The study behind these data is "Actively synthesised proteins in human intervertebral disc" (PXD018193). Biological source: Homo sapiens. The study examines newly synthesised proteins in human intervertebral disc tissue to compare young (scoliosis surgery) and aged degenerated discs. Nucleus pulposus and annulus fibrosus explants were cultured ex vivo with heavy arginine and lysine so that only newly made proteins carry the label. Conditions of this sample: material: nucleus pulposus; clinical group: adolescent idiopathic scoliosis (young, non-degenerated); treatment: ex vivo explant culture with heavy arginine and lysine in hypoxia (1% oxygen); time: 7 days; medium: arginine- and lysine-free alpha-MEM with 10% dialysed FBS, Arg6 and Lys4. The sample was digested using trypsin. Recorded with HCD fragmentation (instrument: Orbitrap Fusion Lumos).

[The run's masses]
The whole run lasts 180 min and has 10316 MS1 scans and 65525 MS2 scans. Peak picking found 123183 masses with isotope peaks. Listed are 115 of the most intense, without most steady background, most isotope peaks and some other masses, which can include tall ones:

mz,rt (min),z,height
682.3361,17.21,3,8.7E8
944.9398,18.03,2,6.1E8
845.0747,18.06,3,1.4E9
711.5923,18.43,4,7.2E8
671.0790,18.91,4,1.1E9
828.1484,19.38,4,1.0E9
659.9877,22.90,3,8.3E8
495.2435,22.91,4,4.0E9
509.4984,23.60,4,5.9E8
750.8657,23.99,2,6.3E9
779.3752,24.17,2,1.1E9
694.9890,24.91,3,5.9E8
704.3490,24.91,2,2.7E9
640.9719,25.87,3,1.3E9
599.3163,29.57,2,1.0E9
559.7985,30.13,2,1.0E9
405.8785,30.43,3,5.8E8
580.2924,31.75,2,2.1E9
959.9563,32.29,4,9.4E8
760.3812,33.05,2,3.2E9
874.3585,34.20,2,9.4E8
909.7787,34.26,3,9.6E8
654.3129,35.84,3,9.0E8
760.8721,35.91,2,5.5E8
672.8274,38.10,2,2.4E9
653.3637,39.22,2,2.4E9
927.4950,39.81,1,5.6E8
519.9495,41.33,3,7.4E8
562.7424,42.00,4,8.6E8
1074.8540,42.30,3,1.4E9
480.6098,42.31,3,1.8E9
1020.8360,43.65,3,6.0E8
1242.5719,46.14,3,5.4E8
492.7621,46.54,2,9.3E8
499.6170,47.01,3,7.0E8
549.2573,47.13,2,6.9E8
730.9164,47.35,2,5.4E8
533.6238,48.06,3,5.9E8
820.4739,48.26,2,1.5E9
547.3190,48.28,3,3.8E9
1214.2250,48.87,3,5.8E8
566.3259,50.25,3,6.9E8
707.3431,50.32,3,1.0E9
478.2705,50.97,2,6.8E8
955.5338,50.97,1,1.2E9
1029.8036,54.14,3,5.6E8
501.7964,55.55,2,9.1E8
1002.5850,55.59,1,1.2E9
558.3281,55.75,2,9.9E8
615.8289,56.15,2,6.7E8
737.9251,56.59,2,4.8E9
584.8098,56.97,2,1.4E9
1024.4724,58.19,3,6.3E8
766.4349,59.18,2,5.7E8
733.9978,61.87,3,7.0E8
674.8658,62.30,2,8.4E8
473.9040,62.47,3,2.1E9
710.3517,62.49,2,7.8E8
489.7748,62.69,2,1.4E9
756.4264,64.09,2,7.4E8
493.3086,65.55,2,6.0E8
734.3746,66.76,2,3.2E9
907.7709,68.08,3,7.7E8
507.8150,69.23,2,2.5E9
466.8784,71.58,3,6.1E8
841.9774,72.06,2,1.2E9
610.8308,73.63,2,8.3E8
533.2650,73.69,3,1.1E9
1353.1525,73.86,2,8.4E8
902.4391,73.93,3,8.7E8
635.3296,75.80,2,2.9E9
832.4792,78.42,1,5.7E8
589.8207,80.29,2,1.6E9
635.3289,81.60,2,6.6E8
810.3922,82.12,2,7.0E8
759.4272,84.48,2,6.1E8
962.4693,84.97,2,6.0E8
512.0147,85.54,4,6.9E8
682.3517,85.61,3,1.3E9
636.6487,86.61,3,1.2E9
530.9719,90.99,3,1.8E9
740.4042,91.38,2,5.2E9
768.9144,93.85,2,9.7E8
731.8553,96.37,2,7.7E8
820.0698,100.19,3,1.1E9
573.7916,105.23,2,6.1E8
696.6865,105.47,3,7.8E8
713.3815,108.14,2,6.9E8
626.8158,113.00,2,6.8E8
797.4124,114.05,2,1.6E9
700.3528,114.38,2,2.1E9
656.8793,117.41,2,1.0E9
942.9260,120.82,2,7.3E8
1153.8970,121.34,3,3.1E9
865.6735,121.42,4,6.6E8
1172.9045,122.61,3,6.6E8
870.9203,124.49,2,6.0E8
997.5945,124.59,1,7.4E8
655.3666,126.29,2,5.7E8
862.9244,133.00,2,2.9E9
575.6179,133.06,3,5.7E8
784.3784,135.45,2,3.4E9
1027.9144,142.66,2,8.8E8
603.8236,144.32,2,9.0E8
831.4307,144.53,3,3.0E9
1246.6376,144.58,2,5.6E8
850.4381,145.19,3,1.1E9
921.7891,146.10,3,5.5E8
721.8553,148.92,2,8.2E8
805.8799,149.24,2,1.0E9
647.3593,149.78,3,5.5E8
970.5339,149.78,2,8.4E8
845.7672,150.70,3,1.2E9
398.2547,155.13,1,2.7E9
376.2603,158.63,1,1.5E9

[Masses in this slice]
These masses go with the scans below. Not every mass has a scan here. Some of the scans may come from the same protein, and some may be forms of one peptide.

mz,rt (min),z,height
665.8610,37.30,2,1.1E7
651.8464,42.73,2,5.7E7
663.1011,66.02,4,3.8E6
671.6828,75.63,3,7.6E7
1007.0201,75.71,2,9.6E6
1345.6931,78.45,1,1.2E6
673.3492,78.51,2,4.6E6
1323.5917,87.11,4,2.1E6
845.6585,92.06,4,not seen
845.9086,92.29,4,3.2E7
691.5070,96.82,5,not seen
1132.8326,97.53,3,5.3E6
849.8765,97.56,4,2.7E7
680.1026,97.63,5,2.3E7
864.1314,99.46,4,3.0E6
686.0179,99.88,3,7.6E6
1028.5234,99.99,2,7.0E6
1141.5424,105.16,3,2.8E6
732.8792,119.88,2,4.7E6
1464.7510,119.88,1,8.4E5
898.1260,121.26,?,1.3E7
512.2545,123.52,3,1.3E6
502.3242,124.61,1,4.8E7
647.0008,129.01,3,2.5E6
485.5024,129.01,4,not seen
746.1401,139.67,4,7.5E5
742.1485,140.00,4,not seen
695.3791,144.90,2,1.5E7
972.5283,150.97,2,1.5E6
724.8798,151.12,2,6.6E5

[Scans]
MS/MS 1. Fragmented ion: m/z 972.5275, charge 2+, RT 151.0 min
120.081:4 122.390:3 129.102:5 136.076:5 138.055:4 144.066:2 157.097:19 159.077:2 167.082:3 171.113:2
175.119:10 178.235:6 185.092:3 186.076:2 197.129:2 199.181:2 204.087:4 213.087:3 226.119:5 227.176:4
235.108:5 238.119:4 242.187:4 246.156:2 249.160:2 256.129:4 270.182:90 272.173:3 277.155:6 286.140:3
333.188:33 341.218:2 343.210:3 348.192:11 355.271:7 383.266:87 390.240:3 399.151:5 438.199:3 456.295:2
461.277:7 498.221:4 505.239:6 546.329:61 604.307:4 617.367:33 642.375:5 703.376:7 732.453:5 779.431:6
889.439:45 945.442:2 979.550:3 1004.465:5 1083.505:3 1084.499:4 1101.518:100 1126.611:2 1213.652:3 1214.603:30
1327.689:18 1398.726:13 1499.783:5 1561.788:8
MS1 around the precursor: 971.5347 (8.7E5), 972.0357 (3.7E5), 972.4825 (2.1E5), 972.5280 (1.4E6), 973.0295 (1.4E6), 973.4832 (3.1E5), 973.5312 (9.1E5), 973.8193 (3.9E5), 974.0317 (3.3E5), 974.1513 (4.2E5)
Peak annotations: y1 = 175.119, y2 = 246.156, y3 = 333.188, y5 = 505.239, y6 = 604.307, y7 = 703.376, y9 = 889.439, y10 = 1004.465, y11 = 1101.518, y12 = 1214.603, y13 = 1327.689, y14 = 1398.726, y15 = 1561.788, b1 = 157.097, b2 = 270.182, b3 = 383.266, b4 = 546.329, b5 = 617.367, y11-H2O = 1083.505, y11-NH3 = 1084.499, a1 = 129.102, a2 = 242.187, a3 = 355.271, internal SA = 159.077, internal PD-CO = 185.092, internal LI-CO = 199.181, internal PD = 213.087, internal LI = 227.176, internal YA = 235.108, internal IY-CO = 249.160, internal IY = 277.155, internal GEV = 286.140, internal IYA = 348.192, internal LIY = 390.240, internal PDGE = 399.151, internal LIYA = 461.277, internal PDGEV = 498.221, Imm-Y = 136.076
ID: (+43.01)-LLIYAILPDGEVVGDSAR
Posterior probability: 90%
Competing matches: none
From: Alpha-2-macroglobulin (A2M, Q7SIH1, Bos taurus), a common contaminant

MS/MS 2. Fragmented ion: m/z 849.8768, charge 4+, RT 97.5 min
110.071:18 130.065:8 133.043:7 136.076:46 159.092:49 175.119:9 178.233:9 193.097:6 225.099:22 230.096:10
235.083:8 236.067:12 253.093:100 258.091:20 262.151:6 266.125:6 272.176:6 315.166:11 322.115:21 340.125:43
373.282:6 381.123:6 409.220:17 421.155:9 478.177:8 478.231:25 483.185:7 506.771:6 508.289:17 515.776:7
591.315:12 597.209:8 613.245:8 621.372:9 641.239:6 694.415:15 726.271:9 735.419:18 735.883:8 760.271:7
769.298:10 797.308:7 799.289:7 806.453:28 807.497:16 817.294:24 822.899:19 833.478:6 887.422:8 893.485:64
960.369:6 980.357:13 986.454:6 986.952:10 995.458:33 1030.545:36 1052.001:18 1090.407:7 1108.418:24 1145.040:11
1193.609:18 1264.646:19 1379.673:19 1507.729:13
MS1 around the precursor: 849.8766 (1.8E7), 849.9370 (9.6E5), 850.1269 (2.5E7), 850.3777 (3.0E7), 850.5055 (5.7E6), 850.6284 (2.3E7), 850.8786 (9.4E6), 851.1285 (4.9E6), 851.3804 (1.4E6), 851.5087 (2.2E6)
Peak annotations: y1 = 175.119, y2 = 262.151, y3 = 409.220, y4 = 508.289, y5 = 621.372, y6 = 735.419, y7 = 806.453, y8 = 893.485, y9 = 1030.545, y9^2 = 515.776, y10 = 1193.609, y11 = 1264.646, y12 = 1379.673, y13 = 1507.729, y14^2 = 822.899, y15^2 = 887.422, y17^2 = 995.458, y18^2 = 1052.001, y19^2 = 1145.040, b2 = 253.093, b3 = 340.125, b5 = 597.209, b6 = 760.271, b7 = 817.294, b8 = 980.357, b9 = 1108.418, y9-H2O^2 = 506.771, y17-H2O^2 = 986.454, y17-NH3^2 = 986.952, b2-H2O = 235.083, b3-H2O = 322.115, b7-H2O = 799.289, b9-H2O = 1090.407, a2 = 225.099, internal PC(+57.02)-CO = 230.096, internal PC(+57.02) = 258.091, internal HQ = 266.125, internal C(+57.02)YG = 381.123, internal PC(+57.02)Y = 421.155, internal PC(+57.02)YG = 478.177, internal SEEH = 483.185, internal PC(+57.02)YGY = 641.239, internal PC(+57.02)YGYQ = 769.298, Imm-H = 110.071, Imm-C(cam) = 133.043, Imm-Y = 136.076, Imm-W = 159.092
ID: DHSPC(+57.02)YGYQWLSEEHQDAYHSANLVFSR
Posterior probability: 99%
Competing matches: none
From: Alpha-2-macroglobulin (A2M, Q7SIH1, Bos taurus), a common contaminant

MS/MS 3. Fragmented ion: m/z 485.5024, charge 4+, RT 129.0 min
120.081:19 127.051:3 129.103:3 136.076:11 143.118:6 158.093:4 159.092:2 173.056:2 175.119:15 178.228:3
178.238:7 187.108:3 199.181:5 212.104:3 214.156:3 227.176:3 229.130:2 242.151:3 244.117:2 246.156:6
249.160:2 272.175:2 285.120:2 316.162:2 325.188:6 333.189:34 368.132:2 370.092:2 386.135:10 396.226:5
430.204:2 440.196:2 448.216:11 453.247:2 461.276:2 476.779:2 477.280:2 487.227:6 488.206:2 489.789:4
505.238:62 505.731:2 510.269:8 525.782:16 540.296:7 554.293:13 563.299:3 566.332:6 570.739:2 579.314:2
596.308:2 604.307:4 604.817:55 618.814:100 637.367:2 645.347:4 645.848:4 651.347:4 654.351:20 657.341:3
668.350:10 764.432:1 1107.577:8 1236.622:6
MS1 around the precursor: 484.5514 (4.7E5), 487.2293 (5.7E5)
Compared with scan 1, this peptide measures about 5.06 Da lighter. The peaks in common include scan 1's y1, y2, y3, y5 and y6.
Peak annotations: y1 = 175.119, y2 = 246.156, y3 = 333.189, y4 = 448.216, y5 = 505.238, y6 = 604.307, b2 = 227.176, b10 = 1107.577, b11 = 1236.622, y1-NH3 = 158.093, y2-NH3 = 229.130, y3-NH3 = 316.162, y4-H2O = 430.204, y5-H2O = 487.227, y5-NH3 = 488.206, y5-H2O^2 = 244.117, a2 = 199.181, internal LIYA = 461.276, Imm-Y = 136.076
ID: LLIYAILPDGEVVGDSAR, carrying a calcium ion in place of two protons (+37.947 Da) at an undetermined site
Posterior probability: 90%
Competing matches: none
From: Alpha-2-macroglobulin (A2M, Q7SIH1, Bos taurus), a common contaminant

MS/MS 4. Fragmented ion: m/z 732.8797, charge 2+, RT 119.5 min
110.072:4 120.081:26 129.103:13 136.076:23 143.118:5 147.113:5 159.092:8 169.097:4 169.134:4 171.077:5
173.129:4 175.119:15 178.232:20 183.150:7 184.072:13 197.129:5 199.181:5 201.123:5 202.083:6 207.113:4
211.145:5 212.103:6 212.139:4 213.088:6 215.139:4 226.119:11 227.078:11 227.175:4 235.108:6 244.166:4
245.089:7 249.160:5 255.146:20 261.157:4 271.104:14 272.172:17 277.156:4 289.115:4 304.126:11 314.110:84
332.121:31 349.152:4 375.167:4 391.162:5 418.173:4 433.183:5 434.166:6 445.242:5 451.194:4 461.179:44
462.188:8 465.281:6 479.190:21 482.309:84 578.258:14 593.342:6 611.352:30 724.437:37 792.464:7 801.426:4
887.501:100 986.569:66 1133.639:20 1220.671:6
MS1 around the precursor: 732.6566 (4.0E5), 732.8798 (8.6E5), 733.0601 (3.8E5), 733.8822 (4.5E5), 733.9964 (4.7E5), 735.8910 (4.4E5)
Peak annotations: y1 = 175.119, y2 = 272.172, y4 = 482.309, y5 = 611.352, y6 = 724.437, y7 = 887.501, y8 = 986.569, y9 = 1133.639, y10 = 1220.671, b2 = 245.089, b3 = 332.121, b4 = 479.190, b5 = 578.258, y2-NH3 = 255.146, y4-NH3 = 465.281, y5-H2O = 593.342, b2-H2O = 227.078, b3-H2O = 314.110, b4-H2O = 461.179, a3 = 304.126, a4 = 451.194, internal PL-CO = 183.150, internal NS-H2O = 184.072, internal NS = 202.083, internal SF-CO = 207.113, internal PL = 211.145, internal SF = 235.108, internal YL-CO = 249.160, internal YL = 277.156, internal NSF = 349.152, Imm-F = 120.081, Imm-Y = 136.076
ID: (+43.01)-SNSFVYLEPLPR
Posterior probability: 90%
Competing matches: none
From: Alpha-2-macroglobulin (A2M, Q7SIH1, Bos taurus), a common contaminant

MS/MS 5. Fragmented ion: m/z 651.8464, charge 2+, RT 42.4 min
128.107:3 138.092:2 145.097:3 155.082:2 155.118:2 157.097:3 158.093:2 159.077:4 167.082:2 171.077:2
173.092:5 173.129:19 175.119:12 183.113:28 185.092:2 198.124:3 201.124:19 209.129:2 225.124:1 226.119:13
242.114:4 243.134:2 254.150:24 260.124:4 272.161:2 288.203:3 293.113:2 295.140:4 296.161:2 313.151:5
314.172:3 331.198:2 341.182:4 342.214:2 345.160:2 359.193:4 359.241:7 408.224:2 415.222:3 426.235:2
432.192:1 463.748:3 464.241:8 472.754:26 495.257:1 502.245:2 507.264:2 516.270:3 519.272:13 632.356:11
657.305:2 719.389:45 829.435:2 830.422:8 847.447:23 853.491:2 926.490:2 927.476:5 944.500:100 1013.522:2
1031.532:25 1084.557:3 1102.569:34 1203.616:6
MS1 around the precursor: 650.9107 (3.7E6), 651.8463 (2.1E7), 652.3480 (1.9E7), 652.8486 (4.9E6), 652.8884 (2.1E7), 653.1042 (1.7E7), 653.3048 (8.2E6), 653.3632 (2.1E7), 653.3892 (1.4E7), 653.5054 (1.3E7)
Peak annotations: y1 = 175.119, y2 = 288.203, y3 = 359.241, y4 = 519.272, y5 = 632.356, y6 = 719.389, y7 = 847.447, y8 = 944.500, y8^2 = 472.754, y9 = 1031.532, y9^2 = 516.270, y10 = 1102.569, y11 = 1203.616, b2 = 201.124, b3 = 272.161, b4 = 359.193, y1-NH3 = 158.093, y3-NH3 = 342.214, y4-NH3 = 502.245, y7-H2O = 829.435, y7-NH3 = 830.422, y7-H2O^2 = 415.222, y8-H2O = 926.490, y8-NH3 = 927.476, y8-H2O^2 = 463.748, y8-NH3^2 = 464.241, y9-H2O = 1013.522, y9-H2O^2 = 507.264, y10-H2O = 1084.557, b2-H2O = 183.113, b3-H2O = 254.150, b4-H2O = 341.182, a2 = 173.129, a4 = 331.198, internal TA-CO = 145.097, internal TA-H2O = 155.082, internal SP-CO = 157.097, internal AS = 159.077, internal SP-H2O = 167.082, internal TA = 173.092, internal SP = 185.092, internal PQ-CO = 198.124, internal PQ = 226.119, internal TAS-H2O = 242.114, internal TAS = 260.124, internal SPQ-H2O = 295.140, internal SPQ = 313.151, internal LC(+57.02)A = 345.160, internal PQSL = 426.235, internal SLC(+57.02)A = 432.192, internal PQSLC(+57.02)A = 657.305
ID: VTASPQSLC(+57.02)ALR
Posterior probability: 99%
Competing matches: none
From: Alpha-2-macroglobulin (A2M, Q7SIH1, Bos taurus), a common contaminant

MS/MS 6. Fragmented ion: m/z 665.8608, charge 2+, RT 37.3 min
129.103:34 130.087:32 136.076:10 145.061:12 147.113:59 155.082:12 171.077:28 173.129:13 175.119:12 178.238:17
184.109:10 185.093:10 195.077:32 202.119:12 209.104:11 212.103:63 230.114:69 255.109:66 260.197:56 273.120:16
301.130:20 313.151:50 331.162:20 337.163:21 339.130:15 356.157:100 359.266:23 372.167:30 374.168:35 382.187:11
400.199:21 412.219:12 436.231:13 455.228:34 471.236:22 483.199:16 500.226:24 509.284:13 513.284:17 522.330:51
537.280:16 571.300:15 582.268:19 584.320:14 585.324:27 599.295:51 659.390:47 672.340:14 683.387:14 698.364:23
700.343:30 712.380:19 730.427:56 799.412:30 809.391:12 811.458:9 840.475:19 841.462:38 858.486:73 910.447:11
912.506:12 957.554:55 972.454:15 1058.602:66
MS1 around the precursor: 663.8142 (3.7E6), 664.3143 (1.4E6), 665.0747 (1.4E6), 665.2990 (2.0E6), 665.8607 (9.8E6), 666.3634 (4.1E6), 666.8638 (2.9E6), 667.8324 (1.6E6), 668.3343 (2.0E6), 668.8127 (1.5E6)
Peak annotations: y1 = 147.113, y2 = 260.197, y3 = 359.266, y4 = 522.330, y5 = 659.390, y6 = 730.427, y7 = 858.486, y8 = 957.554, y9 = 1058.602, b1 = 145.061, b2 = 273.120, b3 = 374.168, b6 = 672.340, b7 = 809.391, b8 = 972.454, y1-H2O = 129.103, y1-NH3 = 130.087, y7-NH3 = 841.462, y10-NH3^2 = 585.324, b2-H2O = 255.109, b3-H2O = 356.157, b4-H2O = 455.228, internal QT-CO = 202.119, internal AH = 209.104, internal QT-H2O = 212.103, internal QT = 230.114, internal HY = 301.130, internal QAH = 337.163, internal AHY = 372.167, internal HYV = 400.199, internal VQAH = 436.231, internal AHYV = 471.236, internal QAHY = 500.226, internal HYVL = 513.284, Imm-Y = 136.076
ID: (+43.01)-TQTVQAHYVLK
Posterior probability: 90%
Competing matches: none
From: Alpha-2-macroglobulin (A2M, Q7SIH1, Bos taurus), a common contaminant

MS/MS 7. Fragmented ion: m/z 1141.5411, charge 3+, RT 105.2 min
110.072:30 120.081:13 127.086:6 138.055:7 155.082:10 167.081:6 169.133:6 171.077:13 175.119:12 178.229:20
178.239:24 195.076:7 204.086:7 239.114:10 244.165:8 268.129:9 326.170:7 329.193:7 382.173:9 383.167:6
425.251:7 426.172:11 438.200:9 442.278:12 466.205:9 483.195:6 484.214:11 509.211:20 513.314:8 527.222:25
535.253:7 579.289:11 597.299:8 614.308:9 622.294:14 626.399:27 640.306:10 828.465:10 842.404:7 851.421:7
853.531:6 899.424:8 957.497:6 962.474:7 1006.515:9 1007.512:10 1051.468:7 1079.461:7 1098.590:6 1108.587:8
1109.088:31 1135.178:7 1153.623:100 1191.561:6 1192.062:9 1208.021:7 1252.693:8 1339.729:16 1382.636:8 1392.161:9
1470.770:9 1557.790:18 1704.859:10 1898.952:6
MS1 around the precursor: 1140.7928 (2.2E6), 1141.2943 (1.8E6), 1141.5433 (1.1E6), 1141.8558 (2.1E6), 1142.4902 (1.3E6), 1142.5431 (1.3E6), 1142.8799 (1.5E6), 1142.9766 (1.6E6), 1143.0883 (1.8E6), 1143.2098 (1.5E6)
Peak annotations: y1 = 175.119, y4 = 442.278, y5 = 513.314, y6 = 626.399, y8 = 828.465, y9 = 957.497, y11 = 1153.623, y12 = 1252.693, y13 = 1339.729, y14 = 1470.770, y15 = 1557.790, y16 = 1704.859, y18 = 1898.952, y26^2 = 1392.161, b4 = 426.172, b5 = 527.222, b6 = 640.306, y4-NH3 = 425.251, b5-H2O = 509.211, b6-H2O = 622.294, internal TH = 239.114, internal PVE = 326.170, Imm-H = 110.072, Imm-F = 120.081
ID: (+43.01)-SGTHTLPVEQGDMQGHFSMSVPVESDIAPVAR
Posterior probability: 75%
Competing matches: none
From: Alpha-2-macroglobulin (A2M, Q7SIH1, Bos taurus), a common contaminant, if the peptide is right

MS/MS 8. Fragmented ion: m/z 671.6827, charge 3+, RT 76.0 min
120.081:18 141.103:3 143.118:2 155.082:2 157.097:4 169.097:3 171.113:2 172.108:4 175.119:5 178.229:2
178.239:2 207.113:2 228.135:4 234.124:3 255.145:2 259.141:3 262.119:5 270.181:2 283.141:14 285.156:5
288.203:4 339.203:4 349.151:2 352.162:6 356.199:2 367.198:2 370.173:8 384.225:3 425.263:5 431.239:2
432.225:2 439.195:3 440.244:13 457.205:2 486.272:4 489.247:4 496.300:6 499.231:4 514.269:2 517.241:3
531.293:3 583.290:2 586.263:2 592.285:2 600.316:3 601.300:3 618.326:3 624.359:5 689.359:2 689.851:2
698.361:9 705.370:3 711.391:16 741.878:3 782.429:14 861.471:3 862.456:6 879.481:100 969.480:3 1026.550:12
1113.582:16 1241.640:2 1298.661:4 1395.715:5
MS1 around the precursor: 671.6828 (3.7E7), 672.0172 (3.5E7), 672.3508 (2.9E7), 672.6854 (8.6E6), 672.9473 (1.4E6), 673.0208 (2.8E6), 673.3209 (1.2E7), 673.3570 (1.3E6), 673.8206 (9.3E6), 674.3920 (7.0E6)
Peak annotations: y1 = 175.119, y2 = 288.203, y3 = 425.263, y4 = 496.300, y5 = 624.359, y6 = 711.391, y6^2 = 356.199, y7 = 782.429, y8 = 879.481, y8^2 = 440.244, y9 = 1026.550, y10 = 1113.582, y11 = 1241.640, y12 = 1298.661, y13 = 1395.715, y13^2 = 698.361, y14^2 = 741.878, b2 = 157.097, b3 = 270.181, b4 = 384.225, b5 = 531.293, b6 = 618.326, y8-H2O = 861.471, y8-NH3 = 862.456, y8-H2O^2 = 431.239, y13-H2O^2 = 689.359, y13-NH3^2 = 689.851, b4-NH3 = 367.198, b5-NH3 = 514.269, b6-H2O = 600.316, b6-NH3 = 601.300, b10-H2O = 969.480, internal PA-CO = 141.103, internal GL-CO = 143.118, internal PG = 155.082, internal PA = 169.097, internal GL = 171.113, internal LN = 228.135, internal NF-CO = 234.124, internal NF = 262.119, internal PGQ = 283.141, internal GLN = 285.156, internal NFS = 349.151, internal SPGQ = 370.173, internal GLNF = 432.225, internal PGQSF = 517.241, internal PASQAH = 592.285, Imm-F = 120.081
ID: VGLNFSPGQSFPASQAHLR
Posterior probability: 99%
Competing matches: none
From: Alpha-2-macroglobulin (A2M, Q7SIH1, Bos taurus), a common contaminant

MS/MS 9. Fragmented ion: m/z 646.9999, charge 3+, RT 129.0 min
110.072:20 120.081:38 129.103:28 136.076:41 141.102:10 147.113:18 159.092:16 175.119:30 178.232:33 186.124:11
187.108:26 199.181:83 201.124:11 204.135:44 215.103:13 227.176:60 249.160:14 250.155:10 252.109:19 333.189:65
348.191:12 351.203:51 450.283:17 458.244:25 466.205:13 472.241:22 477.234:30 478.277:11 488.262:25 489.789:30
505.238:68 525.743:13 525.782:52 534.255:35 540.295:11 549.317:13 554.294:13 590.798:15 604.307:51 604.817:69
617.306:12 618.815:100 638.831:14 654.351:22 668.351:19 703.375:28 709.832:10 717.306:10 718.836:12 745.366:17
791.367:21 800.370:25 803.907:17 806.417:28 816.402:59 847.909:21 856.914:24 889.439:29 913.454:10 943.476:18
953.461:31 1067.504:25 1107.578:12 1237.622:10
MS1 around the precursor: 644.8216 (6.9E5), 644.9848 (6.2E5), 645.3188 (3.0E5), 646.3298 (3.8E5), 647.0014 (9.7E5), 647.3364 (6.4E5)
Same neutral mass as scan 3, in a different charge state and at about the same time. Shared peaks include scan 3's b2, b10, y1, y3, y5 and y6.
Peak annotations: y1 = 175.119, y3 = 333.189, y5 = 505.238, y6 = 604.307, y7 = 703.375, y9 = 889.439, y14^2 = 718.836, y15^2 = 800.370, y16^2 = 856.914, y17^2 = 913.454, b2 = 227.176, b10 = 1107.578, y14-H2O^2 = 709.832, y15-H2O^2 = 791.367, y16-H2O^2 = 847.909, a2 = 199.181, internal IYA = 348.191, Imm-Y = 136.076
ID: LLIYAILPDGEVVGDSAR, carrying a calcium ion in place of two protons (+37.947 Da) at an undetermined site
Posterior probability: 90%
Competing matches: none
From: Alpha-2-macroglobulin (A2M, Q7SIH1, Bos taurus), a common contaminant

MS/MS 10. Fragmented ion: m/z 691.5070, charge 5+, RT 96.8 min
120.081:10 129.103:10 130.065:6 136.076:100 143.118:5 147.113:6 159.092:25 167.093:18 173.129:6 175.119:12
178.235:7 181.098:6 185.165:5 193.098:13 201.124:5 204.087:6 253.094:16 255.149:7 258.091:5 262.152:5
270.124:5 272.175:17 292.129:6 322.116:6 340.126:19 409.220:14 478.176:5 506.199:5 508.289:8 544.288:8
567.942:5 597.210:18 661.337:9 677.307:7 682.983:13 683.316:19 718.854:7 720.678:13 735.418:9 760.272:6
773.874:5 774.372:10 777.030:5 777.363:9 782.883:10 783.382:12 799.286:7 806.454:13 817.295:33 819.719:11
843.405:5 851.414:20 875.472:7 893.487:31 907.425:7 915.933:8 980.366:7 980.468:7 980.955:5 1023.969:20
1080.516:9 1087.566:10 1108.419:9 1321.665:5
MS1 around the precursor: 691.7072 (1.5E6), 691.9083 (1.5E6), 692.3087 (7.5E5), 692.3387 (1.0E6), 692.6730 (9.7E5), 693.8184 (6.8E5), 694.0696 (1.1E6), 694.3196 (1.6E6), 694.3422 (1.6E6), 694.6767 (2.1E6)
Compared with scan 2, the neutral mass is about 57.02 Da heavier. Shared peaks include that scan's b9, y1, y2, y3, y4, y6, y7 and y8. Shifted by that mass, divided by the ion's charge: that scan's y9 to 1087.566, y9^2 to 544.288, y11 to 1321.665, y14^2 to 851.414, y15^2 to 915.933.
Peak annotations: y1 = 175.119, y2 = 262.152, y3 = 409.220, y4 = 508.289, y6 = 735.418, y7 = 806.454, y8 = 893.487, y9 = 1087.566, y9^2 = 544.288, y11 = 1321.665, y11^2 = 661.337, y12^2 = 718.854, y13^2 = 782.883, y14^2 = 851.414, y14^3 = 567.942, y15^2 = 915.933, y17^2 = 1023.969, y17^3 = 682.983, y18^2 = 1080.516, y18^3 = 720.678, b2 = 253.094, b3 = 340.126, b5 = 597.210, b6 = 760.272, b7 = 817.295, b8 = 980.366, b9 = 1108.419, y8-H2O = 875.472, y13-H2O^2 = 773.874, y13-NH3^2 = 774.372, y15-NH3^2 = 907.425, b3-H2O = 322.116, b7-H2O = 799.286, internal LS-CO = 173.129, internal LS = 201.124, internal PC(+57.02) = 258.091, internal YQ = 292.129, internal PC(+57.02)YG = 478.176, Imm-F = 120.081, Imm-Y = 136.076, Imm-W = 159.092, y17^3 M+1 = 683.316, y13^2 M+1 = 783.382
ID: DHSPC(+57.02)YGYQWLSEEHQDAYH(+57.02)SANLVFSR
Posterior probability: 90%
Competing matches: none
From: Alpha-2-macroglobulin (A2M, Q7SIH1, Bos taurus), a common contaminant

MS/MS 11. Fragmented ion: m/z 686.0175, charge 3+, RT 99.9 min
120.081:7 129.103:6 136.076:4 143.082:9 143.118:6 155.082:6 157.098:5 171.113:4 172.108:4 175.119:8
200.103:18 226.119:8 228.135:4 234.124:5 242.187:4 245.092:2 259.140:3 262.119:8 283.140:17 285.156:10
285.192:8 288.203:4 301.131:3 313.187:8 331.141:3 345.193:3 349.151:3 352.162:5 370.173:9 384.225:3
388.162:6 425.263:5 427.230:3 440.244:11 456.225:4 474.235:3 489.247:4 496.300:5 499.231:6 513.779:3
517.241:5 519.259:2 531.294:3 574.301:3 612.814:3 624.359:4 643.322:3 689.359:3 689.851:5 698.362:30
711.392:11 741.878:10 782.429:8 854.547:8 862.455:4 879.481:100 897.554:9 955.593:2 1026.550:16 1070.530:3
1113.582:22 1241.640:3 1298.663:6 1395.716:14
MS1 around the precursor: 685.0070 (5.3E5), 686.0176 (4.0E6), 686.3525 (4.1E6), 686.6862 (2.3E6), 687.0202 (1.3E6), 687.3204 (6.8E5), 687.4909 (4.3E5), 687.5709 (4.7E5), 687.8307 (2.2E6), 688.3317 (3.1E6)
Against scan 8, this peptide measures about 43.00 Da heavier. Recurring here: that scan's y8^2, y9, y10, y11, y12, y13, y13^2 and y14^2. Moved by the same mass: that scan's b2 to 200.103, b3 to 313.187, b4 to 427.230, b5 to 574.301.
Peak annotations: y1 = 175.119, y2 = 288.203, y3 = 425.263, y4 = 496.300, y5 = 624.359, y6 = 711.392, y7 = 782.429, y8 = 879.481, y8^2 = 440.244, y9 = 1026.550, y9^2 = 513.779, y10 = 1113.582, y11 = 1241.640, y12 = 1298.663, y13 = 1395.716, y13^2 = 698.362, y14^2 = 741.878, b1 = 143.082, b2 = 200.103, b3 = 313.187, b4 = 427.230, b5 = 574.301, y8-NH3 = 862.455, y11-NH3^2 = 612.814, y13-H2O^2 = 689.359, y13-NH3^2 = 689.851, b6-H2O = 643.322, a2 = 172.108, a3 = 285.192, internal GL-CO = 143.118, internal PG = 155.082, internal GL = 171.113, internal LN = 228.135, internal NF-CO = 234.124, internal NF = 262.119, internal PGQ = 283.140, internal GLN = 285.156, internal NFS-H2O = 331.141, internal NFS = 349.151, internal SPGQ = 370.173, internal PGQSF = 517.241, Imm-F = 120.081
ID: (+43.01)-VGLNFSPGQSFPASQAHLR
Posterior probability: 85%
Competing matches: none
From: Alpha-2-macroglobulin (A2M, Q7SIH1, Bos taurus), a common contaminant

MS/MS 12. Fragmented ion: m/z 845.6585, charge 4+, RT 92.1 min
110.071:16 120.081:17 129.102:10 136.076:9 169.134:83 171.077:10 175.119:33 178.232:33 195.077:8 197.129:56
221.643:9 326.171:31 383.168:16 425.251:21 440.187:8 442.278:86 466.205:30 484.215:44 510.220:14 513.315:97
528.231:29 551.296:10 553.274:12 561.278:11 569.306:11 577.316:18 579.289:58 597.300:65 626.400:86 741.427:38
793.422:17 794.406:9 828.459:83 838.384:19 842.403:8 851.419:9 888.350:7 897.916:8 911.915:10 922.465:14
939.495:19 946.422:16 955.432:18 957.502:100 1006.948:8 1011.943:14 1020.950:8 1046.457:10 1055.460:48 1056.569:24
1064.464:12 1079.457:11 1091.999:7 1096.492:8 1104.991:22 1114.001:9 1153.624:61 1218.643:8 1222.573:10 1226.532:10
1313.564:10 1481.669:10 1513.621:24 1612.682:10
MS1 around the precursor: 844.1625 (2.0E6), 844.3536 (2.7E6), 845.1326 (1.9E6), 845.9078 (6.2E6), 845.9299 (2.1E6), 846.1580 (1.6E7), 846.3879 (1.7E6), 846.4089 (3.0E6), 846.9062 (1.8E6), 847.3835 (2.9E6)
Peak annotations: y1 = 175.119, y4 = 442.278, y4^2 = 221.643, y5 = 513.315, y6 = 626.400, y7 = 741.427, y8 = 828.459, y9 = 957.502, y10 = 1056.569, y11 = 1153.624, y11^2 = 577.316, b4 = 383.168, b5 = 484.215, b6 = 597.300, b8 = 793.422, b9 = 922.465, b12 = 1222.573, b14 = 1481.669, b16^2 = 838.384, b17^2 = 911.915, b18^2 = 955.432, b19^2 = 1020.950, b20^2 = 1064.464, b21^2 = 1114.001, y4-NH3 = 425.251, y9-H2O = 939.495, b5-H2O = 466.205, b6-H2O = 579.289, b18-H2O^2 = 946.422, b19-H2O^2 = 1011.943, b20-H2O^2 = 1055.460, b21-H2O^2 = 1104.991, a6 = 569.306, internal PV-CO = 169.134, internal PV = 197.129, internal PVE = 326.171, internal PVESD = 528.231, Imm-H = 110.071, Imm-F = 120.081
ID: SGTHTLPVEQGDMQGHFSMSVPVESDIAPVAR
Posterior probability: 99%
Competing matches: none
From: Alpha-2-macroglobulin (A2M, Q7SIH1, Bos taurus), a common contaminant

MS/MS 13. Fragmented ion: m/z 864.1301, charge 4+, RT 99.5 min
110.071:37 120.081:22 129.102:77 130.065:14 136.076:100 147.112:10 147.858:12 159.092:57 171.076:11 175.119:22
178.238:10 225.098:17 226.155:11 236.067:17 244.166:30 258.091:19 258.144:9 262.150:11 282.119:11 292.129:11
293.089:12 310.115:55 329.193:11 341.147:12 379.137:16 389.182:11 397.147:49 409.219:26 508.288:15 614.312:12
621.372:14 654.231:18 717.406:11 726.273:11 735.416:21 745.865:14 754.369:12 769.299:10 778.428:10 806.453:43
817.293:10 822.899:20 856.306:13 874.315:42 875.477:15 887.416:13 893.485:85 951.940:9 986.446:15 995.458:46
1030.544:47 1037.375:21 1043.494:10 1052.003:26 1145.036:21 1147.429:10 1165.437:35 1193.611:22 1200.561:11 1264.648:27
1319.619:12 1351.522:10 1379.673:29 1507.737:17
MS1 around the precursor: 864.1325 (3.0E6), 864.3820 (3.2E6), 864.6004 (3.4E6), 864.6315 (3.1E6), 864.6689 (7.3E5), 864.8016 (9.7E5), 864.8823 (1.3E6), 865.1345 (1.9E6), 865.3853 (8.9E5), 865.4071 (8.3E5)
Same neutral mass as scan 10, at another charge, but 3 min later. A modification may sit on another residue here, which would move the fragments between the two sites. Recurring here: that scan's y1, y2, y3, y4, y6, y7 and y8.
Peak annotations: y1 = 175.119, y2 = 262.150, y3 = 409.219, y4 = 508.288, y5 = 621.372, y6 = 735.416, y7 = 806.453, y8 = 893.485, y9 = 1030.544, y10 = 1193.611, y11 = 1264.648, y12 = 1379.673, y13 = 1507.737, y13^2 = 754.369, y14^2 = 822.899, y15^2 = 887.416, y16^2 = 951.940, y17^2 = 995.458, y18^2 = 1052.003, y19^2 = 1145.036, b2 = 310.115, b3 = 397.147, b5 = 654.231, b6 = 817.293, b7 = 874.315, b8 = 1037.375, b9 = 1165.437, b10 = 1351.522, y6-H2O = 717.406, y8-H2O = 875.477, y17-H2O^2 = 986.446, y18-NH3^2 = 1043.494, y20-NH3^2 = 1200.561, b3-H2O = 379.137, b7-H2O = 856.306, b9-H2O = 1147.429, a2 = 282.119, internal HS = 225.098, internal PC(+57.02) = 258.091, internal YQ = 292.129, internal PC(+57.02)YGYQ = 769.299, Imm-H = 110.071, Imm-F = 120.081, Imm-Y = 136.076, Imm-W = 159.092
ID: (+57.02)-DHSPC(+57.02)YGYQWLSEEHQDAYHSANLVFSR
Posterior probability: 50%
Competing matches: DH(+57.02)SPC(+57.02)YGYQWLSEEHQDAYHSANLVFSR 20%
The site of the modification is ambiguous.
From: Alpha-2-macroglobulin (A2M, Q7SIH1, Bos taurus), a common contaminant, if the peptide is right

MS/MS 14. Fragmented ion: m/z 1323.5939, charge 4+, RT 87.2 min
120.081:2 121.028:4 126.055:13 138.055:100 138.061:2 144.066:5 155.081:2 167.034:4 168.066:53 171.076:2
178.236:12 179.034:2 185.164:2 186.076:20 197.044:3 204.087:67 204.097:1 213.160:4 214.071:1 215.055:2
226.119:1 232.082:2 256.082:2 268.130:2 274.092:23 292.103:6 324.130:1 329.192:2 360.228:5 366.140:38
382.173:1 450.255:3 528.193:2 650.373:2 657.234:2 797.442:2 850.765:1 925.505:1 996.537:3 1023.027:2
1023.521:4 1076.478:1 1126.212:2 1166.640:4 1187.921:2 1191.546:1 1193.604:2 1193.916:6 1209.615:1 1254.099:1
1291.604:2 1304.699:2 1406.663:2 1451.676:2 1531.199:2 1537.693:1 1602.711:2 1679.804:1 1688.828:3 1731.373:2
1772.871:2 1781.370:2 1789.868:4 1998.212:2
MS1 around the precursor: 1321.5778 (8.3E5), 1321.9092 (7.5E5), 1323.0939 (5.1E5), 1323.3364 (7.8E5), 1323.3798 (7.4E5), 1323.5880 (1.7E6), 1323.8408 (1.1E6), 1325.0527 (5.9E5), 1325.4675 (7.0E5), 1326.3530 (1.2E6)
Peak annotations: nothing assigned
ID: no confident match

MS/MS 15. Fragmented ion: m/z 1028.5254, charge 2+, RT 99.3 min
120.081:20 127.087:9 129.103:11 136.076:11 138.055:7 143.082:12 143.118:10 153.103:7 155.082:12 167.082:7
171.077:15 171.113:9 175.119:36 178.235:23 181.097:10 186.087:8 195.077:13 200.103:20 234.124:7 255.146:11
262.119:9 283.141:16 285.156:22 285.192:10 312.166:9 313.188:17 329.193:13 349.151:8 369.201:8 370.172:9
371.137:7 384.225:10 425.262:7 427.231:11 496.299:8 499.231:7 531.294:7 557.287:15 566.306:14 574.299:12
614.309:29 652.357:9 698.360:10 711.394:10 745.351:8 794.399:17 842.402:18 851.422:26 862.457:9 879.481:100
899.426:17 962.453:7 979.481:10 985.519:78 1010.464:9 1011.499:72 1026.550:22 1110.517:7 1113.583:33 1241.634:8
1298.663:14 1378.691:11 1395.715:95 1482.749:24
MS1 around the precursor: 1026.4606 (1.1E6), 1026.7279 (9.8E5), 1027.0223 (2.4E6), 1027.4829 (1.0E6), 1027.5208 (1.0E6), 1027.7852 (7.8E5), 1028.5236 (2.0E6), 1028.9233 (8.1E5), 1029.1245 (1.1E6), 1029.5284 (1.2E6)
Same neutral mass as scan 11, at another charge. Shared peaks include scan 11's y6, y8, y9, y10, y11, y12, y13 and y13^2.
Peak annotations: y1 = 175.119, y3 = 425.262, y4 = 496.299, y6 = 711.394, y8 = 879.481, y9 = 1026.550, y10 = 1113.583, y11 = 1241.634, y12 = 1298.663, y13 = 1395.715, y13^2 = 698.360, y14 = 1482.749, b1 = 143.082, b2 = 200.103, b3 = 313.188, b4 = 427.231, b5 = 574.299, y8-NH3 = 862.457, y13-NH3 = 1378.691, a3 = 285.192, internal PG-CO = 127.087, internal GL-CO = 143.118, internal PG = 155.082, internal GL = 171.113, internal GQ = 186.087, internal NF-CO = 234.124, internal NF = 262.119, internal PGQ = 283.141, internal GLN = 285.156, internal NFS = 349.151, internal SPGQ = 370.172, Imm-F = 120.081
ID: (+43.01)-VGLNFSPGQSFPASQAHLR
Posterior probability: 90%
Competing matches: none
From: Alpha-2-macroglobulin (A2M, Q7SIH1, Bos taurus), a common contaminant

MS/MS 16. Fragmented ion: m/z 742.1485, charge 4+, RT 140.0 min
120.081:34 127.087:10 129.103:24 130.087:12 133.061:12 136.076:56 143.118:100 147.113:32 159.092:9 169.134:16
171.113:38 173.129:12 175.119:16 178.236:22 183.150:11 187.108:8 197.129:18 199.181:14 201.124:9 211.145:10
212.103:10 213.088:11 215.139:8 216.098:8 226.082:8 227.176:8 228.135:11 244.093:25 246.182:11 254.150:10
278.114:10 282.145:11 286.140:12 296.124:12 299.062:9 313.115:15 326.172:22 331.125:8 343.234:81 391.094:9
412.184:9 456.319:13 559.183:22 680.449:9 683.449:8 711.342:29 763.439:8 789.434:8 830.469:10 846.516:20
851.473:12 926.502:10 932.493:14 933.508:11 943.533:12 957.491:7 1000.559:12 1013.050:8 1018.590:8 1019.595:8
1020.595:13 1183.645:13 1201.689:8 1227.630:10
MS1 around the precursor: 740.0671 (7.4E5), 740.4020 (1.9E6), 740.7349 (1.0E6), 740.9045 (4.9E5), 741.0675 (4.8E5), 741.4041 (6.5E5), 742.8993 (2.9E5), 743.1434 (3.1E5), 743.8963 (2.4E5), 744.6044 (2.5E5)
Peak annotations: y1 = 147.113, y2 = 246.182, y3 = 343.234, y4 = 456.319, y6 = 683.449, y7 = 846.516, y21^2 = 1183.645, y21^3 = 789.434, y23^3 = 851.473, y25^3 = 932.493, b2 = 171.113, b3 = 286.140, y1-H2O = 129.103, y1-NH3 = 130.087, a2 = 143.118, internal PV-CO = 169.134, internal LS-CO = 173.129, internal LP-CO = 183.150, internal SV = 187.108, internal PV = 197.129, internal LL-CO = 199.181, internal LS = 201.124, internal LP = 211.145, internal QS = 216.098, internal LL = 227.176, internal NL = 228.135, internal DQ = 244.093, internal YN = 278.114, internal DQS-H2O = 313.115, internal DQS = 331.125, Imm-Y = 136.076
ID: AVDQSVLLM(+15.99)RPEAELSAATVYNLLPVK, carrying a sodium ion in place of a proton (+21.982 Da) at an undetermined site
Posterior probability: 25%
Competing matches: AVDQSVLLMRP(+15.99)EAELSAATVYNLLPVK, carrying a sodium ion in place of a proton (+21.982 Da) at an undetermined site 10%
The site of the modification is ambiguous.
From: Alpha-2-macroglobulin (A2M, Q7SIH1, Bos taurus), a common contaminant, if the peptide is right

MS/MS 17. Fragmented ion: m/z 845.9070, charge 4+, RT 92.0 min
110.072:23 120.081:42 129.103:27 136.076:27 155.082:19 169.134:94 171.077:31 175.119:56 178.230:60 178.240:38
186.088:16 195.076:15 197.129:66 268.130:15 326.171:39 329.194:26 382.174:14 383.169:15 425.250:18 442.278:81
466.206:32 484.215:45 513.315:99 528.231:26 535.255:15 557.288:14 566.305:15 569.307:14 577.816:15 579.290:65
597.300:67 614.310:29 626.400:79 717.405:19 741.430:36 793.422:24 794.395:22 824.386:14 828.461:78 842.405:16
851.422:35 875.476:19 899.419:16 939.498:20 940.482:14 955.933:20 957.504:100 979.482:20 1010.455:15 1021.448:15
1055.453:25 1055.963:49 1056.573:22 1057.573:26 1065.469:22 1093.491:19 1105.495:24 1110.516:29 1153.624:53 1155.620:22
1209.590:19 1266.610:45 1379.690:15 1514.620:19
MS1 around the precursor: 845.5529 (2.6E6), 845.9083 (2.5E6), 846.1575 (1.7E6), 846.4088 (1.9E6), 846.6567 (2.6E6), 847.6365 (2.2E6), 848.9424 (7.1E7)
Peak annotations: y1 = 175.119, y4 = 442.278, y5 = 513.315, y6 = 626.400, y7 = 741.430, y8 = 828.461, y9 = 957.504, y10 = 1056.573, y11 = 1153.624, b4 = 383.169, b5 = 484.215, b6 = 597.300, b8 = 793.422, y4-NH3 = 425.250, y9-H2O = 939.498, y9-NH3 = 940.482, b5-H2O = 466.206, b6-H2O = 579.290, b20-H2O^2 = 1055.453, b20-NH3^2 = 1055.963, b21-NH3^2 = 1105.495, a6 = 569.307, internal PV-CO = 169.134, internal QG = 186.088, internal PV = 197.129, internal PVE = 326.171, internal PVESD = 528.231, Imm-H = 110.072, Imm-F = 120.081, y10 M+1 = 1057.573
ID: SGTHTLPVEQGDMQGHFSMSVPVESDIAPVAR as its M+1 isotope
Posterior probability: 40%
Competing matches: SGTHTLPVEQ(+0.98)GDMQGHFSMSVPVESDIAPVAR 25%; SGTHTLPVEQGDMQ(+0.98)GHFSMSVPVESDIAPVAR 20%
From: Alpha-2-macroglobulin (A2M, Q7SIH1, Bos taurus), a common contaminant

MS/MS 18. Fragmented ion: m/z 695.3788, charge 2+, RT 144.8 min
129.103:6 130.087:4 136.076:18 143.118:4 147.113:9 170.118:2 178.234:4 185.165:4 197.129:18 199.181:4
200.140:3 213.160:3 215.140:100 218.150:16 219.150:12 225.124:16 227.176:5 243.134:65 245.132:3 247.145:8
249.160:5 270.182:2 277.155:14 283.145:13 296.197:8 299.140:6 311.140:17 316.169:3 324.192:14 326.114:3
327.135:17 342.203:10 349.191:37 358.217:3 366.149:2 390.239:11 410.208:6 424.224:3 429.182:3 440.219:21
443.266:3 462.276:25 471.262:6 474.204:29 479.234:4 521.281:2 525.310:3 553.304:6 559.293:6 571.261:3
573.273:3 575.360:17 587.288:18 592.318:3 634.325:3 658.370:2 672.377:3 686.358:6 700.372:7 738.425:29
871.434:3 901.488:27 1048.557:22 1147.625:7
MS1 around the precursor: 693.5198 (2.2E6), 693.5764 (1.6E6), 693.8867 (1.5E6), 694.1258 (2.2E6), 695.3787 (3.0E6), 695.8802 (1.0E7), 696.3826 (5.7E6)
Peak annotations: y1 = 147.113, y2 = 218.150, y3 = 349.191, y4 = 462.276, y5 = 575.360, y6 = 738.425, y7 = 901.488, y8 = 1048.557, y9 = 1147.625, b2 = 243.134, b3 = 342.203, y1-H2O = 129.103, y1-NH3 = 130.087, y2-H2O = 200.140, b2-H2O = 225.124, b3-H2O = 324.192, b4-H2O = 471.262, b5-H2O = 634.325, a2 = 215.140, internal LV-CO = 185.165, internal LI-CO = 199.181, internal LV = 213.160, internal VF-CO = 219.150, internal LI = 227.176, internal IM = 245.132, internal VF = 247.145, internal YL-CO = 249.160, internal YL = 277.155, internal FY-CO = 283.145, internal YY-CO = 299.140, internal FY = 311.140, internal IMA = 316.169, internal YY = 327.135, internal LIM = 358.217, internal YLI = 390.239, internal VFY = 410.208, internal YYL = 440.219, internal FYY = 474.204, internal YLIM = 521.281, internal YYLI = 553.304, internal VFYY = 573.273, internal FYYL = 587.288, Imm-Y = 136.076
ID: ELVFYYLIMAK
Posterior probability: 99%
Competing matches: none
From: Alpha-2-macroglobulin (A2M, Q7SIH1, Bos taurus), a common contaminant

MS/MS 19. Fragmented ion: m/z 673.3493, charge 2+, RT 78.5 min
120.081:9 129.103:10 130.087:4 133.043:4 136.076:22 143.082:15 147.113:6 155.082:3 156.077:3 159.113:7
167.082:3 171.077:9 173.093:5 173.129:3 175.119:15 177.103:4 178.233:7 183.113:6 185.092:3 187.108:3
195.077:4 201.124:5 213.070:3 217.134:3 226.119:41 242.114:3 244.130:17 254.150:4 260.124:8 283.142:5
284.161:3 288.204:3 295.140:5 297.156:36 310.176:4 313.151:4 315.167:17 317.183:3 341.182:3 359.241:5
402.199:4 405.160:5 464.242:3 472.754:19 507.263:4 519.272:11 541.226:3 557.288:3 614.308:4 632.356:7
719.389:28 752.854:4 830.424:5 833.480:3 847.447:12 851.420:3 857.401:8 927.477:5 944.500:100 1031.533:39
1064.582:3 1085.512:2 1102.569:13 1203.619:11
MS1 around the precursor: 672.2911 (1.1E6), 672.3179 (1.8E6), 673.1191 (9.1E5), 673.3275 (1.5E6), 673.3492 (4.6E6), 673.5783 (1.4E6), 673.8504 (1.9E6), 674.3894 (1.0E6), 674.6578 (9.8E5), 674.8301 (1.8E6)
Compared with scan 5, the neutral mass is about 43.01 Da heavier. The peaks in common include scan 5's y5, y6, y7, y8, y8^2, y9, y10 and y11. Moved by the same mass: that scan's b2 to 244.130, b3 to 315.167, b4 to 402.199.
Peak annotations: y1 = 175.119, y2 = 288.204, y3 = 359.241, y4 = 519.272, y5 = 632.356, y6 = 719.389, y7 = 847.447, y8 = 944.500, y8^2 = 472.754, y9 = 1031.533, y10 = 1102.569, y11 = 1203.619, b1 = 143.082, b2 = 244.130, b3 = 315.167, b4 = 402.199, y7-NH3 = 830.424, y8-NH3 = 927.477, y8-NH3^2 = 464.242, y9-H2O^2 = 507.263, b2-H2O = 226.119, b3-H2O = 297.156, internal TA-H2O = 155.082, internal SP-H2O = 167.082, internal TA = 173.093, internal SL-CO = 173.129, internal SL-H2O = 183.113, internal SP = 185.092, internal SL = 201.124, internal TAS-H2O = 242.114, internal TAS = 260.124, internal SPQ-H2O = 295.140, internal SPQ = 313.151, Imm-C(cam) = 133.043
ID: (+43.01)-VTASPQSLC(+57.02)ALR
Posterior probability: 90%
Competing matches: none
From: Alpha-2-macroglobulin (A2M, Q7SIH1, Bos taurus), a common contaminant

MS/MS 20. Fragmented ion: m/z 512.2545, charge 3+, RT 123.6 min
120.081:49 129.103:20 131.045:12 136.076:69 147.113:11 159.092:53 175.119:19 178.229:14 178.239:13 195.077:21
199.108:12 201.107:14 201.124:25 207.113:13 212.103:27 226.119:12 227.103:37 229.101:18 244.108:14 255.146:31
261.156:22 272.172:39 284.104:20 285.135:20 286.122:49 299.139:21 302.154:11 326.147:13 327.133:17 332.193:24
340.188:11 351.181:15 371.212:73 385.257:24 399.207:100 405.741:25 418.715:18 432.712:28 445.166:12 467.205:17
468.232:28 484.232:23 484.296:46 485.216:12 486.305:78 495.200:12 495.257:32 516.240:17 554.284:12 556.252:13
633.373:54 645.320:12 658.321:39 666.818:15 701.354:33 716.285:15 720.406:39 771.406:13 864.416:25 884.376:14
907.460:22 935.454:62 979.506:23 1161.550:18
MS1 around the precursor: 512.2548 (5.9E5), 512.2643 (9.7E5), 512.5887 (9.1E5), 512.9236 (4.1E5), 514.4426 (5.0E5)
Peak annotations: y1 = 175.119, y2 = 272.172, y3 = 385.257, y4 = 486.305, y5 = 633.373, y6 = 720.406, y8 = 979.506, b4 = 556.252, b5 = 716.285, y2-NH3 = 255.146, b7-H2O = 884.376, a1 = 131.045, internal FHC(+57.02) = 445.166, Imm-F = 120.081
ID: (+43.01)-DLFHC(+57.02)VSFTLPR
Posterior probability: 65%
Competing matches: none
From: Alpha-2-macroglobulin (A2M, Q7SIH1, Bos taurus), a common contaminant, if the peptide is right

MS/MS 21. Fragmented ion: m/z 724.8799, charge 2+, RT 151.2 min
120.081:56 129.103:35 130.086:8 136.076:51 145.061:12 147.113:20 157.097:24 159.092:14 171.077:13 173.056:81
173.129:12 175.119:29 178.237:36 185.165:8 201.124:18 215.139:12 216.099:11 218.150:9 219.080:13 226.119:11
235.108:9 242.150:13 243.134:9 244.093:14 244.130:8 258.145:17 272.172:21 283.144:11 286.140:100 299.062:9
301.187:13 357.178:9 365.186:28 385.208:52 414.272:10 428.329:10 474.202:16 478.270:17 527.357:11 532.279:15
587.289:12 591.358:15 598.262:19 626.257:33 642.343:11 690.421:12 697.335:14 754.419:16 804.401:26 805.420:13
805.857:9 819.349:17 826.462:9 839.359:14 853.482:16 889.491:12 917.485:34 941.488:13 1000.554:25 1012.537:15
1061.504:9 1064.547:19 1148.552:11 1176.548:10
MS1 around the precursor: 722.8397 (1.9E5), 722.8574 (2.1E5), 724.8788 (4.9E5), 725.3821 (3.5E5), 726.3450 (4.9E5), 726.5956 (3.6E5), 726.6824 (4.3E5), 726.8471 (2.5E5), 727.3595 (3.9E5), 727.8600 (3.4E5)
Peak annotations: y1 = 147.113, y2 = 218.150, y3 = 365.186, y4 = 478.270, y5 = 591.358, y6 = 754.419, y7 = 917.485, y8 = 1064.547, b1 = 173.056, b2 = 286.140, b3 = 385.208, b4 = 532.279, y1-H2O = 129.103, y1-NH3 = 130.086, y2-NH3 = 201.124, y3-CH4SO = 301.187, y4-CH4SO = 414.272, y5-CH4SO = 527.357, y6-CH4SO = 690.421, y7-CH4SO = 853.482, y8-CH4SO = 1000.554, a1 = 145.061, a2 = 258.145, internal M(+15.99)A = 219.080, internal FYY = 474.202, internal FYYL = 587.289, Imm-F = 120.081, Imm-Y = 136.076
ID: (+43.01)-ELVFYYLIM(+15.99)AK
Posterior probability: 90%
Competing matches: none
From: Alpha-2-macroglobulin (A2M, Q7SIH1, Bos taurus), a common contaminant

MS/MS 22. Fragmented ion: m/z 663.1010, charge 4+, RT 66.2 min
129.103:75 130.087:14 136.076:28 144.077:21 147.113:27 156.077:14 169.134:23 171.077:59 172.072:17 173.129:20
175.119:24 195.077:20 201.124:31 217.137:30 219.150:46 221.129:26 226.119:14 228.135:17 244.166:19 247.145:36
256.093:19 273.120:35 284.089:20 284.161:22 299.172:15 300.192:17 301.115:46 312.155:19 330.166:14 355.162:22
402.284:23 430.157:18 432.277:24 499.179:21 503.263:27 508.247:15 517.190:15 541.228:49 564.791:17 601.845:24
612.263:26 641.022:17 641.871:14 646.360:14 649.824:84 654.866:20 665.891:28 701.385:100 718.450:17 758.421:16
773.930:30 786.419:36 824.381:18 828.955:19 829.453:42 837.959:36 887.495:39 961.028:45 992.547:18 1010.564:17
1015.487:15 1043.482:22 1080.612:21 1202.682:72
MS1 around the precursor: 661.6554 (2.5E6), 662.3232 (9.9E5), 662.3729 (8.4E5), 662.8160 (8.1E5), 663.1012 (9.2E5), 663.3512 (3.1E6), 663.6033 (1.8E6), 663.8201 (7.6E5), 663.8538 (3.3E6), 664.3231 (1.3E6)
Peak annotations: y1 = 147.113, y6 = 701.385, y8 = 992.547, y10 = 1202.682, y10^2 = 601.845, y11^2 = 665.891, y13^2 = 773.930, y14^2 = 837.959, y15^2 = 887.495, y16^2 = 961.028, y16^3 = 641.022, y17^2 = 1010.564, b1 = 172.072, b2 = 301.115, b3 = 430.157, b4 = 517.190, y1-H2O = 129.103, y1-NH3 = 130.087, y14-H2O^2 = 828.955, y14-NH3^2 = 829.453, b2-NH3 = 284.089, b4-H2O = 499.179, b5-H2O = 612.263, a1 = 144.077, a2 = 273.120, internal SL-CO = 173.129, internal SL = 201.124, internal VF-CO = 219.150, internal VQ = 228.135, internal VF = 247.145, internal SLV = 300.192, internal ESL-H2O = 312.155, internal ESL = 330.166, internal PEQ = 355.162, Imm-Y = 136.076
ID: (+57.02)-NEESLVFVQTDKPIYKPEQTVK
Posterior probability: 65%
Competing matches: NE(+57.02)ESLVFVQTDKPIYKPEQTVK 15%
The site of the modification is ambiguous.
From: Alpha-2-macroglobulin (A2M, Q7SIH1, Bos taurus), a common contaminant, if the peptide is right

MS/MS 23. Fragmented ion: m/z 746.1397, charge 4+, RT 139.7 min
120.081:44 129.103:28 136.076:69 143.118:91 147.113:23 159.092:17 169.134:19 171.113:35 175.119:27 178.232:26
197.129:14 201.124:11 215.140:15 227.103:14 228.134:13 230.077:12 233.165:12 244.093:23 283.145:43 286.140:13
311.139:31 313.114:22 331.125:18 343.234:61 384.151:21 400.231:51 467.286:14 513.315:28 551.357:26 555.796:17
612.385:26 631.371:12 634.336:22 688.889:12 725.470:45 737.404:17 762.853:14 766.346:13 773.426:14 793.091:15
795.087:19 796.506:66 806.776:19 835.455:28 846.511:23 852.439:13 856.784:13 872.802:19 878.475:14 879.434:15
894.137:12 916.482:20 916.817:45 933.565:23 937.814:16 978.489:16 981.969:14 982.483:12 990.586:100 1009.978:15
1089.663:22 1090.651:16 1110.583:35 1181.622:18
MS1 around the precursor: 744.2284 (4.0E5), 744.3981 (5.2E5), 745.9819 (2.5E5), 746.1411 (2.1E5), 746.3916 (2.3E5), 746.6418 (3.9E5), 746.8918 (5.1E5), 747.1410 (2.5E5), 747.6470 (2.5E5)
Peak annotations: y1 = 147.113, y3 = 343.234, y7 = 846.511, y23^3 = 856.784, y25^3 = 937.814, b2 = 171.113, b3 = 286.140, y1-H2O = 129.103, b19-H2O^2 = 1009.978, a2 = 143.118, internal DQS-H2O = 313.114, internal DQS = 331.125, Imm-Y = 136.076
ID: AVDQSVLLM(+15.99)RPEAELSAATVYNLLPVK + a calcium ion in place of two protons (+37.947 Da) (site open)
Posterior probability: 30%
Competing matches: AVDQSVLLMRP(+15.99)EAELSAATVYNLLPVK + a calcium ion in place of two protons (+37.947 Da) (site open) 10%
The site of the modification is ambiguous.
From: Alpha-2-macroglobulin (A2M, Q7SIH1, Bos taurus), a common contaminant, if the peptide is right

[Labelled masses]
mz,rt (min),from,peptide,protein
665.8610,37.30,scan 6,(+43.01)-TQTVQAHYVLK,"A2M of Bos taurus, a contaminant"
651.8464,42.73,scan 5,VTASPQSLC(+57.02)ALR,"A2M of Bos taurus, a contaminant"
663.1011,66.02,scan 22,(+57.02)-NEESLVFVQTDKPIYKPEQTVK (uncertain),"A2M of Bos taurus, a contaminant, if the peptide is right"
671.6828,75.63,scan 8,VGLNFSPGQSFPASQAHLR,"A2M of Bos taurus, a contaminant"
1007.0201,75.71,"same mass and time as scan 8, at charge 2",VGLNFSPGQSFPASQAHLR,"A2M of Bos taurus, a contaminant"
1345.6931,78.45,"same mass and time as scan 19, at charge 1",(+43.01)-VTASPQSLC(+57.02)ALR,"A2M of Bos taurus, a contaminant"
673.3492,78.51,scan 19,(+43.01)-VTASPQSLC(+57.02)ALR,"A2M of Bos taurus, a contaminant"
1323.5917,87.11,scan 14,unknown,-
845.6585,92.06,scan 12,SGTHTLPVEQGDMQGHFSMSVPVESDIAPVAR,"A2M of Bos taurus, a contaminant"
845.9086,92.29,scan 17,SGTHTLPVEQGDMQGHFSMSVPVESDIAPVAR as its M+1 isotope (modification uncertain),"A2M of Bos taurus, a contaminant"
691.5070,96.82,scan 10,DHSPC(+57.02)YGYQWLSEEHQDAYH(+57.02)SANLVFSR,"A2M of Bos taurus, a contaminant"
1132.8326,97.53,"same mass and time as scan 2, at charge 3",DHSPC(+57.02)YGYQWLSEEHQDAYHSANLVFSR,"A2M of Bos taurus, a contaminant"
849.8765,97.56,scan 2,DHSPC(+57.02)YGYQWLSEEHQDAYHSANLVFSR,"A2M of Bos taurus, a contaminant"
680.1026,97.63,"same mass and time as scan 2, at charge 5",DHSPC(+57.02)YGYQWLSEEHQDAYHSANLVFSR,"A2M of Bos taurus, a contaminant"
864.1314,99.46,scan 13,(+57.02)-DHSPC(+57.02)YGYQWLSEEHQDAYHSANLVFSR (uncertain),"A2M of Bos taurus, a contaminant, if the peptide is right"
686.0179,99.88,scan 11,(+43.01)-VGLNFSPGQSFPASQAHLR,"A2M of Bos taurus, a contaminant"
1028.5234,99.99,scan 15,(+43.01)-VGLNFSPGQSFPASQAHLR,"A2M of Bos taurus, a contaminant"
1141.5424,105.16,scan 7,(+43.01)-SGTHTLPVEQGDMQGHFSMSVPVESDIAPVAR (uncertain),"A2M of Bos taurus, a contaminant, if the peptide is right"
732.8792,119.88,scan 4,(+43.01)-SNSFVYLEPLPR,"A2M of Bos taurus, a contaminant"
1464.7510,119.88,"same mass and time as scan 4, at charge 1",(+43.01)-SNSFVYLEPLPR,"A2M of Bos taurus, a contaminant"
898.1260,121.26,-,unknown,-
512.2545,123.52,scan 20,(+43.01)-DLFHC(+57.02)VSFTLPR (uncertain),"A2M of Bos taurus, a contaminant, if the peptide is right"
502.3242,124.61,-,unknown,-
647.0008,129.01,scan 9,LLIYAILPDGEVVGDSAR + a calcium ion in place of two protons (+37.947 Da) (site open),"A2M of Bos taurus, a contaminant"
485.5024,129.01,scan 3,"LLIYAILPDGEVVGDSAR, carrying a calcium ion in place of two protons (+37.947 Da) at an undetermined site","A2M of Bos taurus, a contaminant"
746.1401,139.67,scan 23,AVDQSVLLM(+15.99)RPEAELSAATVYNLLPVK with a calcium ion in place of two protons (+37.947 Da); the site is not settled (only a guess),"A2M of Bos taurus, a contaminant, if the peptide is right"
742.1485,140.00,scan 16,AVDQSVLLM(+15.99)RPEAELSAATVYNLLPVK with a sodium ion in place of a proton (+21.982 Da); the site is not settled (only a guess),"A2M of Bos taurus, a contaminant, if the peptide is right"
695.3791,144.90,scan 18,ELVFYYLIMAK,"A2M of Bos taurus, a contaminant"
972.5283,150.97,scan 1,(+43.01)-LLIYAILPDGEVVGDSAR,"A2M of Bos taurus, a contaminant"
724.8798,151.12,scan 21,(+43.01)-ELVFYYLIM(+15.99)AK,"A2M of Bos taurus, a contaminant"

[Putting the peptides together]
- Scans 1, 2, 3, 4, 5, 6, 8, 9, 10, 11, 12, 15, 17, 18, 19 and 21: 8 peptides of Alpha-2-macroglobulin (A2M, Q7SIH1, Bos taurus), a common contaminant. These scans cover residues 427-466, 473-483, 492-502, 508-557 and 568-598 of its 1510 residues. Scans 7, 13, 16, 20, 22 and 23 may belong here too.